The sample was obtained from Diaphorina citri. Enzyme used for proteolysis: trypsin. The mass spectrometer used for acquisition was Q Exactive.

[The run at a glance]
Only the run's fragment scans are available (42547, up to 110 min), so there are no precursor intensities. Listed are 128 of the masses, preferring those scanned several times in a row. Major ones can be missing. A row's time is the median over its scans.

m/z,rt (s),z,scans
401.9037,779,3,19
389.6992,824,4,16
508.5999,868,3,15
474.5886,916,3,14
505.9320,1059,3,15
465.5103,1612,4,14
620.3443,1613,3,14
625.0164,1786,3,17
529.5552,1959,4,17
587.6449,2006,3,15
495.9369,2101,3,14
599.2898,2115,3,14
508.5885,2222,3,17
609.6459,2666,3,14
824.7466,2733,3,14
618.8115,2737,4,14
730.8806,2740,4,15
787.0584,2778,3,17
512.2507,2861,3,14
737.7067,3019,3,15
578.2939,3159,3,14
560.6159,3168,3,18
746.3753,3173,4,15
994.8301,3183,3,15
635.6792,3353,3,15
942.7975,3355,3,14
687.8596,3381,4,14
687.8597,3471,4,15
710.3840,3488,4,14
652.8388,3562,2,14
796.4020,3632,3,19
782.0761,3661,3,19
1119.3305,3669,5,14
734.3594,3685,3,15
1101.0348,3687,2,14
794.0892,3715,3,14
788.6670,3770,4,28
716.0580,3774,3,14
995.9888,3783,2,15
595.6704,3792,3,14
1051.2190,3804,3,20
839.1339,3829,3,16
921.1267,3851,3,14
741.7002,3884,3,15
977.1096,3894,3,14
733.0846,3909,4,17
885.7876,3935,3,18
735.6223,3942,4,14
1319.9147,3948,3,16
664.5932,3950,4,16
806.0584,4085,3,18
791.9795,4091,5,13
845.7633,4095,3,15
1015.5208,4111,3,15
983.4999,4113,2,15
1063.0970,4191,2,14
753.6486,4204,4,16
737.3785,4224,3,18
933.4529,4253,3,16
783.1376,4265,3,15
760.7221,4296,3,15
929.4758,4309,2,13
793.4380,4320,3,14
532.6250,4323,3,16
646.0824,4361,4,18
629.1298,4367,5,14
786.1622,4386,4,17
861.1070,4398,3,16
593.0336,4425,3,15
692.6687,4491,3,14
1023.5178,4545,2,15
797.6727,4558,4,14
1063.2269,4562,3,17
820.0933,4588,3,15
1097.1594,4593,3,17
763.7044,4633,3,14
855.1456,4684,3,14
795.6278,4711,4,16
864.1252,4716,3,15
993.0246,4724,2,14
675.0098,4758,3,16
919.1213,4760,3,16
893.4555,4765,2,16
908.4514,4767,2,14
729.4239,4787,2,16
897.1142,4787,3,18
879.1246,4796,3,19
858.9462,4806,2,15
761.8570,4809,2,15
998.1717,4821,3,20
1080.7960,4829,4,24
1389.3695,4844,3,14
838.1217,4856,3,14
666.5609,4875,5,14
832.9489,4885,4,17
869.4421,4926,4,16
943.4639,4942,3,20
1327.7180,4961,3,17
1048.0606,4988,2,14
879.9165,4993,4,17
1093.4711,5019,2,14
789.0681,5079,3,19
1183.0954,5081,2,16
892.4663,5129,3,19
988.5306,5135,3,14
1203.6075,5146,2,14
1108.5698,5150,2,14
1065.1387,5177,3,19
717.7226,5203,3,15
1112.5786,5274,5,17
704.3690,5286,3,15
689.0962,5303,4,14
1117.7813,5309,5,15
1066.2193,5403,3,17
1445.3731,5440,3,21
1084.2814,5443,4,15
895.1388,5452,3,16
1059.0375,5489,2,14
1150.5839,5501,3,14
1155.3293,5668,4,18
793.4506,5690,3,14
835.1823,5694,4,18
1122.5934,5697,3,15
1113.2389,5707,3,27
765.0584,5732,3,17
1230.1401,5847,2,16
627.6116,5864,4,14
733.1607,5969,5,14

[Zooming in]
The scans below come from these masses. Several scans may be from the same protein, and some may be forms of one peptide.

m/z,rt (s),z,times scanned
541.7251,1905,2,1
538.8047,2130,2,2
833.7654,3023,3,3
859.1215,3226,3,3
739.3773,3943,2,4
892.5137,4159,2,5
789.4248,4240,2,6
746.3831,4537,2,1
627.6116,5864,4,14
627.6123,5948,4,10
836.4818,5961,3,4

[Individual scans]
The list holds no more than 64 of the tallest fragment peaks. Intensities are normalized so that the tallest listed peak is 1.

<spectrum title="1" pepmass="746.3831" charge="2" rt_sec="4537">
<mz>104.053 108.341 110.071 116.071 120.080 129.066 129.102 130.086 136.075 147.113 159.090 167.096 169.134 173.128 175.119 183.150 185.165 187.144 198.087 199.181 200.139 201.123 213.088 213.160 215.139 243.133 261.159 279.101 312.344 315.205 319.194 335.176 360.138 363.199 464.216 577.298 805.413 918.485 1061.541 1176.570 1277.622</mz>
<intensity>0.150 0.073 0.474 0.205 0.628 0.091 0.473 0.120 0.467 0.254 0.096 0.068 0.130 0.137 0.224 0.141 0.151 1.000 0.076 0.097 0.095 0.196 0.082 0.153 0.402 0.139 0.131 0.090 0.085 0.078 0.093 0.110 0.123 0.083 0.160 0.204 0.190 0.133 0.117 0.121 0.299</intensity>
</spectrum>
Proposed sequence: TLTDE(me)LEVIEGMK
Match confidence: 0.85
Could also be: something unlisted - 0.15
What each peak is:
- 147.113: y1
- 335.176: y3
- 464.216: y4
- 577.298: y5
- 805.413: y7
- 918.485: y8
- 1061.541: y9
- 1176.570: y10
- 1277.622: y11
- 215.139: b2
- 129.102: y1-H2O
- 130.086: y1-NH3
- 187.144: a2
- 185.165: int VI-CO
- 213.160: int VI
- 243.133: int LE
- 360.138: int TDE(me)
- 104.053: Imm-M

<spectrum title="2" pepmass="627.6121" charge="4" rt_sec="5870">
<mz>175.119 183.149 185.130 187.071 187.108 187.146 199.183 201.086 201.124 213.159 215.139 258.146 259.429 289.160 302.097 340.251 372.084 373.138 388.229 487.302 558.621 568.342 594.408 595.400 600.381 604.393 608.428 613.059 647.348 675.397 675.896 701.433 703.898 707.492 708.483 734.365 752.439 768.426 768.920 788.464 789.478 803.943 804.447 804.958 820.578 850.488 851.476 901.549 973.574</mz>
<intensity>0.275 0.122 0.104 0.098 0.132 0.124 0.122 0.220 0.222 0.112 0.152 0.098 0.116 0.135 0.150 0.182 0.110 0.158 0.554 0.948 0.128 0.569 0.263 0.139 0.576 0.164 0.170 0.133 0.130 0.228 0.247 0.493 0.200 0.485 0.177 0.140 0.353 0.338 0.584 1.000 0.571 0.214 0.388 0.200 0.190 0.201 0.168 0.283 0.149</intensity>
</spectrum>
Proposed sequence: RKPLVILAEDVDGEALSTLVVNR
Match confidence: 0.99
Could also be: none
What each peak is:
- 175.119: y1
- 289.160: y2
- 388.229: y3
- 487.302: y4
- 600.381: y5
- 701.433: y6
- 788.464: y7
- 901.549: y8
- 594.408: b5
- 707.492: b6
- 820.578: b7
- 568.342: b10++
- 675.397: b12++
- 703.898: b13++
- 768.426: b14++
- 803.943: b15++
- 851.476: b16-H2O++
- 185.130: int LA
- 187.071: int GE
- 187.146: int TL-CO
- 201.086: int AE
- 201.124: int LS
- 213.159: int LV
- 215.139: int TL
- 302.097: int DGE
- 373.138: int DGEA
- 675.896: b12++ M+1
- 804.447: b15++ M+1

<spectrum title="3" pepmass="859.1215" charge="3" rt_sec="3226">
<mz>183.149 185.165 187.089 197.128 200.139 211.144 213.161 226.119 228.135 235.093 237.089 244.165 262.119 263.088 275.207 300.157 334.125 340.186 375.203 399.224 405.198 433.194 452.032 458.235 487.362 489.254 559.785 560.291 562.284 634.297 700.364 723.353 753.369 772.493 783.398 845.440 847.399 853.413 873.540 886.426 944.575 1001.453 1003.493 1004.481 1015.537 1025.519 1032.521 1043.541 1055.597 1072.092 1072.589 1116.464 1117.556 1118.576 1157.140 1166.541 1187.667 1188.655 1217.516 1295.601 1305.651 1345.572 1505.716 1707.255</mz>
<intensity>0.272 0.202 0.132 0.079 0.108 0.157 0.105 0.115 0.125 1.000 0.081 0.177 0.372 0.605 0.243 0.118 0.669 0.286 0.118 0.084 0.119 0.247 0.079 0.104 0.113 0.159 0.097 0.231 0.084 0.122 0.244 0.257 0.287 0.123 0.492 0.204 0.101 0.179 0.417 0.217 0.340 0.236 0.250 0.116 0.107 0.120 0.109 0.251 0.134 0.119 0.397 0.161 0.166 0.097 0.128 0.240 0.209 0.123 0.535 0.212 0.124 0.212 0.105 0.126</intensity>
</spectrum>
Proposed sequence: C(mmts)IAVLDKLETANADQATGVEIVKK
Match confidence: 0.90
Could also be: none
What each peak is:
- 275.207: y2
- 487.362: y4
- 772.493: y7
- 873.540: y8
- 944.575: y9
- 1187.667: y11
- 1015.537: y19++
- 1072.092: y20++
- 1157.140: y22++
- 263.088: b2
- 334.125: b3
- 433.194: b4
- 1055.597: y10-NH3
- 235.093: a2
- 405.198: a4
- 399.224: int AVLD

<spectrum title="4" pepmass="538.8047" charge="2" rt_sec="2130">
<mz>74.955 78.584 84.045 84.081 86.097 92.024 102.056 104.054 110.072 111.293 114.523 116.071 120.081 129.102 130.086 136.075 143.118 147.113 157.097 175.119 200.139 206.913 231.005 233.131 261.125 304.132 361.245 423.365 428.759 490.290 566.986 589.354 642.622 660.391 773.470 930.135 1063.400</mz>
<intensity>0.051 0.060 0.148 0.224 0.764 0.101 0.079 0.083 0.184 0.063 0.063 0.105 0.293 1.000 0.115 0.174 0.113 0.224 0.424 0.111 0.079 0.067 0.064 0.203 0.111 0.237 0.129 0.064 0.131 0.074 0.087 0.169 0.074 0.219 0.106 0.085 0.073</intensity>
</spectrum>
Proposed sequence: GVM(ox)LAVETIK
Match confidence: 0.99
Could also be: none
What each peak is:
- 147.113: y1
- 361.245: y3
- 490.290: y4
- 589.354: y5
- 660.391: y6
- 773.470: y7
- 157.097: b2
- 304.132: b3
- 130.086: y1-NH3
- 129.102: a2
- 233.131: int M(ox)L-CO
- 261.125: int M(ox)L
- 84.045: Imm-E-H2O
- 84.081: Imm-K-NH3
- 86.097: Imm-L/I
- 102.056: Imm-E
- 104.054: Imm-M

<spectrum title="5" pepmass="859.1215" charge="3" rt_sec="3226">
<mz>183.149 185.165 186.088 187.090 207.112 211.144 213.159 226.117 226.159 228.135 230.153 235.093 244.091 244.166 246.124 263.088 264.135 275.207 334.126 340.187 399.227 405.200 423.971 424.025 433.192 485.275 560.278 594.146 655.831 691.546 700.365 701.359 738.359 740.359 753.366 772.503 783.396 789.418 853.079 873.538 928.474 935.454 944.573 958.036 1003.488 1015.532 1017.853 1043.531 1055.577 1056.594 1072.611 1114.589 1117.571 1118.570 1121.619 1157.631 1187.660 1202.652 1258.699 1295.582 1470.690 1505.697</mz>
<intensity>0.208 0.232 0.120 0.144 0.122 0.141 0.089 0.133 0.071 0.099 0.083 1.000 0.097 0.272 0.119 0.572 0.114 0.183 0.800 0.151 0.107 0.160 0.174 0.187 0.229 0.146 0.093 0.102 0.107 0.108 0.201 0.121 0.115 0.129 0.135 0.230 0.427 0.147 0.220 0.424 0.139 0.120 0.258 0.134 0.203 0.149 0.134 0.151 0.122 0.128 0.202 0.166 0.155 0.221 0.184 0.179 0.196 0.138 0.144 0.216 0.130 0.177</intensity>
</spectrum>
The same precursor as scan 3 and at about the same time. Recurring here: scan 3's b3, b4, y2, y7, y8, y9, y11 and y19++.
Proposed sequence: C(mmts)IAVLDKLETANADQATGVEIVKK
Match confidence: 0.90
Could also be: none
What each peak is:
- 275.207: y2
- 772.503: y7
- 873.538: y8
- 944.573: y9
- 1187.660: y11
- 1258.699: y12
- 958.036: y18++
- 1015.532: y19++
- 1121.619: y21++
- 263.088: b2
- 334.126: b3
- 433.192: b4
- 235.093: a2
- 405.200: a4
- 399.227: int AVLD

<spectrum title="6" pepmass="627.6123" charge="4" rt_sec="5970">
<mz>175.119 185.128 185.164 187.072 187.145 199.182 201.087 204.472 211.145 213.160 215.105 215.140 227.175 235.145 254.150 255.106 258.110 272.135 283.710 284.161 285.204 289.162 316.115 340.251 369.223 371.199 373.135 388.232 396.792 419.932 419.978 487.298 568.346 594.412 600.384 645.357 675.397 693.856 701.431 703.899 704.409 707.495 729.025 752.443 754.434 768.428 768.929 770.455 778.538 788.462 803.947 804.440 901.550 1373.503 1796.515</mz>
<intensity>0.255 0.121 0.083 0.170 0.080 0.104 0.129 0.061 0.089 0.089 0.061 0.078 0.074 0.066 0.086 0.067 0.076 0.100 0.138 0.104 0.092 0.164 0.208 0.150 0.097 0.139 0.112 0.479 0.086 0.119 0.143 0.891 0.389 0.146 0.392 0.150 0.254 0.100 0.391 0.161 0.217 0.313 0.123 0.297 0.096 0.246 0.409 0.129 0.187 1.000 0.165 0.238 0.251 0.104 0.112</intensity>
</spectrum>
Same precursor as scan 2, but 2 min later. Recurring here: that scan's y1, y2, y3, y4, y5, y6, y7 and y8.
Proposed sequence: RKPLVILAEDVDGEALSTLVVNR
Match confidence: 0.99
Could also be: none
What each peak is:
- 175.119: y1
- 289.162: y2
- 388.232: y3
- 487.298: y4
- 600.384: y5
- 701.431: y6
- 788.462: y7
- 901.550: y8
- 285.204: b2
- 594.412: b5
- 707.495: b6
- 568.346: b10++
- 675.397: b12++
- 703.899: b13++
- 768.428: b14++
- 803.947: b15++
- 272.135: y2-NH3
- 371.199: y3-NH3
- 770.455: y7-H2O
- 185.128: int LA
- 185.164: int LV-CO
- 187.072: int GE
- 187.145: int TL-CO
- 199.182: int IL-CO
- 201.087: int AE
- 211.145: int PL
- 213.160: int LV
- 215.105: int DV
- 215.140: int TL
- 227.175: int IL
- 258.110: int GEA
- 316.115: int AED
- 373.135: int DGEA
- 768.929: b14++ M+1

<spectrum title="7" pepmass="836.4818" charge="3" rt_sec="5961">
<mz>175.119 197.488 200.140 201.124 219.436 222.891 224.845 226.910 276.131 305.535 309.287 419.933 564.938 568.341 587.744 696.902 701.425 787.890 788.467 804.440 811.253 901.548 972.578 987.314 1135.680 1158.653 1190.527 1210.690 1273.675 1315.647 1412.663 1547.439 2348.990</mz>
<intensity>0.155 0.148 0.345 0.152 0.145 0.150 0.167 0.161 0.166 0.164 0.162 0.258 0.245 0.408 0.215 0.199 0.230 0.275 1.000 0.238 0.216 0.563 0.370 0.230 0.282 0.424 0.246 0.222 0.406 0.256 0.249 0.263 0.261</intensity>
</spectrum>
Same neutral mass as scan 6, in a different charge state and at about the same time. The peaks in common include that scan's b10++, y1, y6, y7 and y8.
Proposed sequence: RKPLVILAEDVDGEALSTLVVNR
Match confidence: 0.90
Could also be: none
What each peak is:
- 175.119: y1
- 701.425: y6
- 788.467: y7
- 901.548: y8
- 972.578: y9
- 1158.653: y11
- 1273.675: y12
- 1135.680: b10
- 568.341: b10++
- 201.124: int LS

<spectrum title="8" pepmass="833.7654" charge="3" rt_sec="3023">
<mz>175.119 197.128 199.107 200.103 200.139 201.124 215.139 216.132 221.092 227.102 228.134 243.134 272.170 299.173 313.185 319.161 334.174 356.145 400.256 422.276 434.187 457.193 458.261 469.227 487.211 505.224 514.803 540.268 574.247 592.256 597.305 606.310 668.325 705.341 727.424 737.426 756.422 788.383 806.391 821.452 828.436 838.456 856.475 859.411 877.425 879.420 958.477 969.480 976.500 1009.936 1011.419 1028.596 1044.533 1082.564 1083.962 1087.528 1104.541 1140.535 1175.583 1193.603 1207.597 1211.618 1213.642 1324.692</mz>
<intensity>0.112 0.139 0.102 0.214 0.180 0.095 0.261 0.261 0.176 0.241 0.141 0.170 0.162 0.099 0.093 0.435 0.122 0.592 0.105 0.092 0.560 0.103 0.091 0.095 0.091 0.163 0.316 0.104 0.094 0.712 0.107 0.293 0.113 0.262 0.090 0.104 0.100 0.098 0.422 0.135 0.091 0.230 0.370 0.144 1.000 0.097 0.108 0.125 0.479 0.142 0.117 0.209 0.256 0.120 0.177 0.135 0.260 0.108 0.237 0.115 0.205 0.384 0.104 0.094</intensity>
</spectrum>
Proposed sequence: ELSKPVTTPEEIAQVATISAN(deam)GDK
Match confidence: 0.99
Could also be: none
What each peak is:
- 319.161: y3
- 434.187: y4
- 505.224: y5
- 592.256: y6
- 705.341: y7
- 806.391: y8
- 877.425: y9
- 976.500: y10
- 1104.541: y11
- 1175.583: y12
- 243.134: b2
- 458.261: b4
- 856.475: b8
- 1082.564: b10
- 1211.618: b11
- 606.310: b11++
- 1324.692: b12
- 487.211: y5-H2O
- 574.247: y6-H2O
- 788.383: y8-H2O
- 859.411: y9-H2O
- 958.477: y10-H2O
- 1087.528: y11-NH3
- 737.426: b7-H2O
- 838.456: b8-H2O
- 1193.603: b11-H2O
- 597.305: b11-H2O++
- 215.139: a2
- 197.128: int PV
- 199.107: int TP
- 200.103: int AQ
- 200.139: int QV-CO
- 201.124: int LS
- 216.132: int SK
- 227.102: int PE
- 228.134: int QV
- 299.173: int AQV
- 313.185: int SKP
- 356.145: int PEE
- 457.193: int TPEE
- 469.227: int PEEI
- 540.268: int PEEIA
- 668.325: int PEEIAQ

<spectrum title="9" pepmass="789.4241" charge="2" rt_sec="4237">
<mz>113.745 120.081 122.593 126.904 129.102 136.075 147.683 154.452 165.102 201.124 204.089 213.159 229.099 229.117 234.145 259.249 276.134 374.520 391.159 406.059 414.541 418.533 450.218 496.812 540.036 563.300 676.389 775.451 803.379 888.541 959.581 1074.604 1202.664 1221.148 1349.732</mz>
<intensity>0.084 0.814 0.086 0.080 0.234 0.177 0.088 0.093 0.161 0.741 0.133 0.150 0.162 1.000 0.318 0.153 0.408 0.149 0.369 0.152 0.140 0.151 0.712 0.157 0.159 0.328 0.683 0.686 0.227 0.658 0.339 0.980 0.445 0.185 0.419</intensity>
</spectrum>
Proposed sequence: VEFQDALVLLSESK
Match confidence: 0.99
Could also be: none
What each peak is:
- 234.145: y2
- 450.218: y4
- 563.300: y5
- 676.389: y6
- 775.451: y7
- 888.541: y8
- 959.581: y9
- 1074.604: y10
- 1202.664: y11
- 1349.732: y12
- 229.117: b2
- 803.379: b7
- 129.102: y1-H2O
- 201.124: a2
- 213.159: int LV
- 276.134: int FQ
- 391.159: int FQD
- 120.081: Imm-F

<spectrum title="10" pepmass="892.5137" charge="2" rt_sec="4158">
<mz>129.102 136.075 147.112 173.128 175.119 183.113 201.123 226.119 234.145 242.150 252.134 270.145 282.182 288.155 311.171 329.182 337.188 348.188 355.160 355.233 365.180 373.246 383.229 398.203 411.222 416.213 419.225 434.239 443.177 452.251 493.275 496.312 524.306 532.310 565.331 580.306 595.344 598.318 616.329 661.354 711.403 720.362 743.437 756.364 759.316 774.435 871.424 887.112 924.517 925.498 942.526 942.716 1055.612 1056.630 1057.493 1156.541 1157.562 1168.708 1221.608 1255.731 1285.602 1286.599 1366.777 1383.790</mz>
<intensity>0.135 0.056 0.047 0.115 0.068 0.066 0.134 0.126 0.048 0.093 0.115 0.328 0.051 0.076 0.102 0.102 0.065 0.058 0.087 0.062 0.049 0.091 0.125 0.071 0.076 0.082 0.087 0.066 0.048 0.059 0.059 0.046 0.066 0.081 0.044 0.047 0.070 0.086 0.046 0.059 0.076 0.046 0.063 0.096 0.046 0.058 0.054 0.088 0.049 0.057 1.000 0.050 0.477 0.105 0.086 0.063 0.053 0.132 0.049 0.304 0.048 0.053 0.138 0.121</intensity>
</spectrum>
Proposed sequence: ISSIQSIIPALELANSK
Match confidence: 0.99
Could also be: none
What each peak is:
- 147.112: y1
- 234.145: y2
- 348.188: y3
- 419.225: y4
- 532.310: y5
- 661.354: y6
- 774.435: y7
- 942.526: y9
- 1055.612: y10
- 1168.708: y11
- 1255.731: y12
- 1383.790: y13
- 201.123: b2
- 288.155: b3
- 616.329: b6
- 129.102: y1-H2O
- 924.517: y9-H2O
- 925.498: y9-NH3
- 1366.777: y13-NH3
- 183.113: b2-H2O
- 270.145: b3-H2O
- 383.229: b4-H2O
- 598.318: b6-H2O
- 711.403: b7-H2O
- 173.128: a2
- 242.150: int IQ
- 282.182: int IPA
- 311.171: int SIQ-H2O
- 329.182: int SIQ
- 411.222: int PALE
- 416.213: int SSIQ
- 524.306: int PALEL
- 595.344: int PALELA

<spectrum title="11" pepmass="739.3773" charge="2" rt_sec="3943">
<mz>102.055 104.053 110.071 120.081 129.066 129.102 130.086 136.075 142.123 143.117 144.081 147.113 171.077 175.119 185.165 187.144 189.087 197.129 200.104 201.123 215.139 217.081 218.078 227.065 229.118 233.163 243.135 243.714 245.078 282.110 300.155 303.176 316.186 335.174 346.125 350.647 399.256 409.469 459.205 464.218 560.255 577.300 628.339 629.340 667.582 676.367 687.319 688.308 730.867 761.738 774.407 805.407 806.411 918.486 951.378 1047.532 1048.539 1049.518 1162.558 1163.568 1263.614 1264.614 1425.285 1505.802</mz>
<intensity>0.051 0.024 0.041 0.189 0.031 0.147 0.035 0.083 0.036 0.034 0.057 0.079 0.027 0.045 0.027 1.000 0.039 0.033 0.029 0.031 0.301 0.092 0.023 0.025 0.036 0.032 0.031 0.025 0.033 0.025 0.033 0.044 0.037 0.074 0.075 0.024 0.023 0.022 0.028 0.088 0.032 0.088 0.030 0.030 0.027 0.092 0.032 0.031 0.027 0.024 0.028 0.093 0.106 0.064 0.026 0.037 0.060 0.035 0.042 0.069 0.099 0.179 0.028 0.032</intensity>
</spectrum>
Against scan 1, this peptide measures about 14.01 Da lighter. Shared peaks include that scan's b2, y1, y3, y4, y5, y7 and y8. Shifted by that mass: that scan's y9 to 1047.532, y10 to 1162.558, y11 to 1263.614.
Proposed sequence: TLTDELEVIEGMK
Match confidence: 0.99
Could also be: none
What each peak is:
- 147.113: y1
- 335.174: y3
- 464.218: y4
- 577.300: y5
- 676.367: y6
- 805.407: y7
- 918.486: y8
- 1047.532: y9
- 1162.558: y10
- 1263.614: y11
- 215.139: b2
- 316.186: b3
- 560.255: b5
- 129.102: y1-H2O
- 130.086: y1-NH3
- 197.129: b2-H2O
- 187.144: a2
- 730.867: prec-NH3++
- 189.087: int TD-CO
- 201.123: int EV-CO
- 217.081: int TD
- 227.065: int DE-H2O
- 229.118: int EV
- 243.135: int EL
- 245.078: int DE
- 300.155: int IEG
- 346.125: int TDE
- 459.205: int LTDE
- 102.055: Imm-E
- 104.053: Imm-M

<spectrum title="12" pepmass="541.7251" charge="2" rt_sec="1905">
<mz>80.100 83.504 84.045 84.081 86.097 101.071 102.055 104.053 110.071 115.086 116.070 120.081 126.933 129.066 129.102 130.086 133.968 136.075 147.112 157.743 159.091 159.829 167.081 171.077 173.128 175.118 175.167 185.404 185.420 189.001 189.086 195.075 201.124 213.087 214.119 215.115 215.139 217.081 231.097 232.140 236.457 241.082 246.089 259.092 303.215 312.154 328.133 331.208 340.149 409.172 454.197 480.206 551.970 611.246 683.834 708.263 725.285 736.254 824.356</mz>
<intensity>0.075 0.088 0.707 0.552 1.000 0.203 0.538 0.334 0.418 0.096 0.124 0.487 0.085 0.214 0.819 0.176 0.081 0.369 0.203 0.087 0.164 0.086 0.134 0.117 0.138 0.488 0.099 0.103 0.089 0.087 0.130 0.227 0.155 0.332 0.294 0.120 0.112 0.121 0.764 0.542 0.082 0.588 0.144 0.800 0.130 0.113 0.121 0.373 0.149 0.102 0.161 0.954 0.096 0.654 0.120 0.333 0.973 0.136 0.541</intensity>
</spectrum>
Proposed sequence: EEVNMC(mmts)VGR
Match confidence: 0.99
Could also be: none
What each peak is:
- 175.118: y1
- 232.140: y2
- 331.208: y3
- 480.206: y4
- 611.246: y5
- 725.285: y6
- 824.356: y7
- 259.092: b2
- 215.115: y2-NH3
- 708.263: y6-NH3
- 241.082: b2-H2O
- 340.149: b3-H2O
- 454.197: b4-H2O
- 102.055: a1
- 231.097: a2
- 214.119: int VN
- 246.089: int NM
- 84.045: Imm-E-H2O
- 104.053: Imm-M

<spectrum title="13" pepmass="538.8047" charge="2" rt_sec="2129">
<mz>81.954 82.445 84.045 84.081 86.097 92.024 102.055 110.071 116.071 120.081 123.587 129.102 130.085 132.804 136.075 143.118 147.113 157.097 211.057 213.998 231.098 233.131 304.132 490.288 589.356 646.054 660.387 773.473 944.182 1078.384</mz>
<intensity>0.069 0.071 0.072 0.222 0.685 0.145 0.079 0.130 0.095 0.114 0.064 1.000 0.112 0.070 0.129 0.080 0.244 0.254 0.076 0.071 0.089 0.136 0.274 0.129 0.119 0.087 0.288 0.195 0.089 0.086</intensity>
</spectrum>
The same precursor as scan 4 and at about the same time. The peaks in common include scan 4's b2, b3, y1, y4, y5, y6 and y7.
Proposed sequence: GVM(ox)LAVETIK
Match confidence: 0.99
Could also be: none
What each peak is:
- 147.113: y1
- 490.288: y4
- 589.356: y5
- 660.387: y6
- 773.473: y7
- 157.097: b2
- 304.132: b3
- 130.085: y1-NH3
- 129.102: a2
- 231.098: int ET
- 84.045: Imm-E-H2O
- 84.081: Imm-K-NH3
- 86.097: Imm-L/I
- 102.055: Imm-E

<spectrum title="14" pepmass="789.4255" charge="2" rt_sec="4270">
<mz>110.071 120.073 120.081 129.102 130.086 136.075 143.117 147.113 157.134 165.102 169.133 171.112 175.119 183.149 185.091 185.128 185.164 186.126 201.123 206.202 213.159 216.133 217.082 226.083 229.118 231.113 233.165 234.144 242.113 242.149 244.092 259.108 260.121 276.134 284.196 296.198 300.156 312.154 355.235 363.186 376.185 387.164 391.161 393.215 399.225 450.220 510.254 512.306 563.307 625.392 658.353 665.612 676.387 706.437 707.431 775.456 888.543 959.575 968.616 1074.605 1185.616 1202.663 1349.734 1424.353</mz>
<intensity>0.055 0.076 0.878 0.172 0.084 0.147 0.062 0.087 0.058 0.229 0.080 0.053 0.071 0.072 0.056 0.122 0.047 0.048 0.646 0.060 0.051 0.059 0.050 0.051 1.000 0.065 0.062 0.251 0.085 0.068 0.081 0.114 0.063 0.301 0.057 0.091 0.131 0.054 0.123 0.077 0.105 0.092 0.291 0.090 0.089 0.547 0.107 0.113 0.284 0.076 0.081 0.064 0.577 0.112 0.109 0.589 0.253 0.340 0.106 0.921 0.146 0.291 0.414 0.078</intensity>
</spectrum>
The same precursor as scan 9. The peaks in common include that scan's y5, y6, y7, y8, y9, y10, y11 and y12.
Proposed sequence: VEFQDALVLLSESK
Match confidence: 0.99
Could also be: none
What each peak is:
- 147.113: y1
- 234.144: y2
- 363.186: y3
- 450.220: y4
- 563.307: y5
- 676.387: y6
- 775.456: y7
- 888.543: y8
- 959.575: y9
- 1074.605: y10
- 1202.663: y11
- 1349.734: y12
- 229.118: b2
- 376.185: b3
- 129.102: y1-H2O
- 130.086: y1-NH3
- 216.133: y2-H2O
- 201.123: a2
- 157.134: int AL-CO
- 185.128: int AL
- 185.164: int LV-CO
- 213.159: int LV
- 217.082: int SE
- 244.092: int QD
- 276.134: int FQ
- 284.196: int ALV
- 300.156: int DAL
- 391.161: int FQD
- 399.225: int DALV
- 120.081: Imm-F

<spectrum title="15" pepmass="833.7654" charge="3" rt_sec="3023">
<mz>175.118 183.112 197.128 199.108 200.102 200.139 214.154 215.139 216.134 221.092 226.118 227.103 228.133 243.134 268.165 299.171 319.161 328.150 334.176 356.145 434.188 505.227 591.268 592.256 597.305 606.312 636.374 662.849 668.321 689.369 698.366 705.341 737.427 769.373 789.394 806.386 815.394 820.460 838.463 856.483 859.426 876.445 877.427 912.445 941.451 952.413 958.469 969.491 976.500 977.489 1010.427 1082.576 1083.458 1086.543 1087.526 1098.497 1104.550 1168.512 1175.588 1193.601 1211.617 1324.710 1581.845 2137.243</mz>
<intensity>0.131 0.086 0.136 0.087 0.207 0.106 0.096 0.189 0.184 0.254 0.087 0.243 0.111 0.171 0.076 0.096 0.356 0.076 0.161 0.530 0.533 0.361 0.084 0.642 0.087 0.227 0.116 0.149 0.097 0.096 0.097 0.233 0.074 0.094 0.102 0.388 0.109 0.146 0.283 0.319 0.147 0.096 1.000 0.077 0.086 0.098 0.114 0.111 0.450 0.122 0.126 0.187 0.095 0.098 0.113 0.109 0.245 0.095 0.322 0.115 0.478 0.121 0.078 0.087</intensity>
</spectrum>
The same precursor as scan 8 and at about the same time. Recurring here: scan 8's y5, y6, y7, y8, y9, y10, y11 and y12.
Proposed sequence: ELSKPVTTPEEIAQVATISAN(deam)GDK
Match confidence: 0.99
Could also be: none
What each peak is:
- 319.161: y3
- 434.188: y4
- 505.227: y5
- 592.256: y6
- 705.341: y7
- 806.386: y8
- 877.427: y9
- 976.500: y10
- 1104.550: y11
- 1175.588: y12
- 243.134: b2
- 856.483: b8
- 1082.576: b10
- 1211.617: b11
- 606.312: b11++
- 1324.710: b12
- 662.849: b12++
- 698.366: b13++
- 859.426: y9-H2O
- 958.469: y10-H2O
- 1086.543: y11-H2O
- 1087.526: y11-NH3
- 636.374: b6-H2O
- 737.427: b7-H2O
- 838.463: b8-H2O
- 1193.601: b11-H2O
- 597.305: b11-H2O++
- 689.369: b13-H2O++
- 215.139: a2
- 197.128: int PV
- 199.108: int TP
- 200.102: int AQ
- 200.139: int QV-CO
- 216.134: int SK
- 227.103: int PE
- 228.133: int QV
- 299.171: int AQV
- 328.150: int TPE
- 356.145: int PEE
- 668.321: int PEEIAQ

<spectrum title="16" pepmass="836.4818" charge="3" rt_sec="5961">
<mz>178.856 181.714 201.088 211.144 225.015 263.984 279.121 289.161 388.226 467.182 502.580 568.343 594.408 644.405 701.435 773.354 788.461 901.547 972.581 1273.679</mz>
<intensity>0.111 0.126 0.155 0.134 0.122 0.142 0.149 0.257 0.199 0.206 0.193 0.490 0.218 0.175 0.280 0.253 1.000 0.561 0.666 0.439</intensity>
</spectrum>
The same precursor as scan 7 and at about the same time. The peaks in common include scan 7's b10++, y6, y7, y8, y9 and y12.
Proposed sequence: RKPLVILAEDVDGEALSTLVVNR
Match confidence: 0.90
Could also be: none
What each peak is:
- 289.161: y2
- 388.226: y3
- 701.435: y6
- 788.461: y7
- 901.547: y8
- 972.581: y9
- 1273.679: y12
- 594.408: b5
- 568.343: b10++
- 201.088: int AE
- 211.144: int PL

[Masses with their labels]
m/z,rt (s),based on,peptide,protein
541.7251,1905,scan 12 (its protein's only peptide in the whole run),EEVNMC(mmts)VGR,27 kDa glycoprotein (A0A1S3DEU1) (rests on one peptide)
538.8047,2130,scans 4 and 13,GVM(ox)LAVETIK,Heat shock protein 60A (A0A3Q0IYG9)
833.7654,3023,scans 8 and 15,ELSKPVTTPEEIAQVATISAN(deam)GDK,Heat shock protein 60A (A0A3Q0IYG9)
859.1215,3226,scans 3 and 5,C(mmts)IAVLDKLETANADQATGVEIVKK,Heat shock protein 60A (A0A3Q0IYG9)
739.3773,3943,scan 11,TLTDELEVIEGMK,Heat shock protein 60A (A0A3Q0IYG9)
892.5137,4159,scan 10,ISSIQSIIPALELANSK,Heat shock protein 60A (A0A3Q0IYG9)
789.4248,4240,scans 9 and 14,VEFQDALVLLSESK,Heat shock protein 60A (A0A3Q0IYG9)
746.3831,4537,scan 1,TLTDE(me)LEVIEGMK,Heat shock protein 60A (A0A3Q0IYG9)
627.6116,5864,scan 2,RKPLVILAEDVDGEALSTLVVNR,Heat shock protein 60A (A0A3Q0IYG9)
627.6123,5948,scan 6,RKPLVILAEDVDGEALSTLVVNR,Heat shock protein 60A (A0A3Q0IYG9)
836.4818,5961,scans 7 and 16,RKPLVILAEDVDGEALSTLVVNR,Heat shock protein 60A (A0A3Q0IYG9)

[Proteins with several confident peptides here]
- Scans 1, 2, 3, 4, 5, 6, 7, 8, 9, 10, 11, 13, 14, 15 and 16: 7 peptides of Heat shock protein 60A (LOC103509285, A0A3Q0IYG9). These scans cover residues 138-147, 152-175, 201-213, 232-285 and 442-465 of its 513 residues.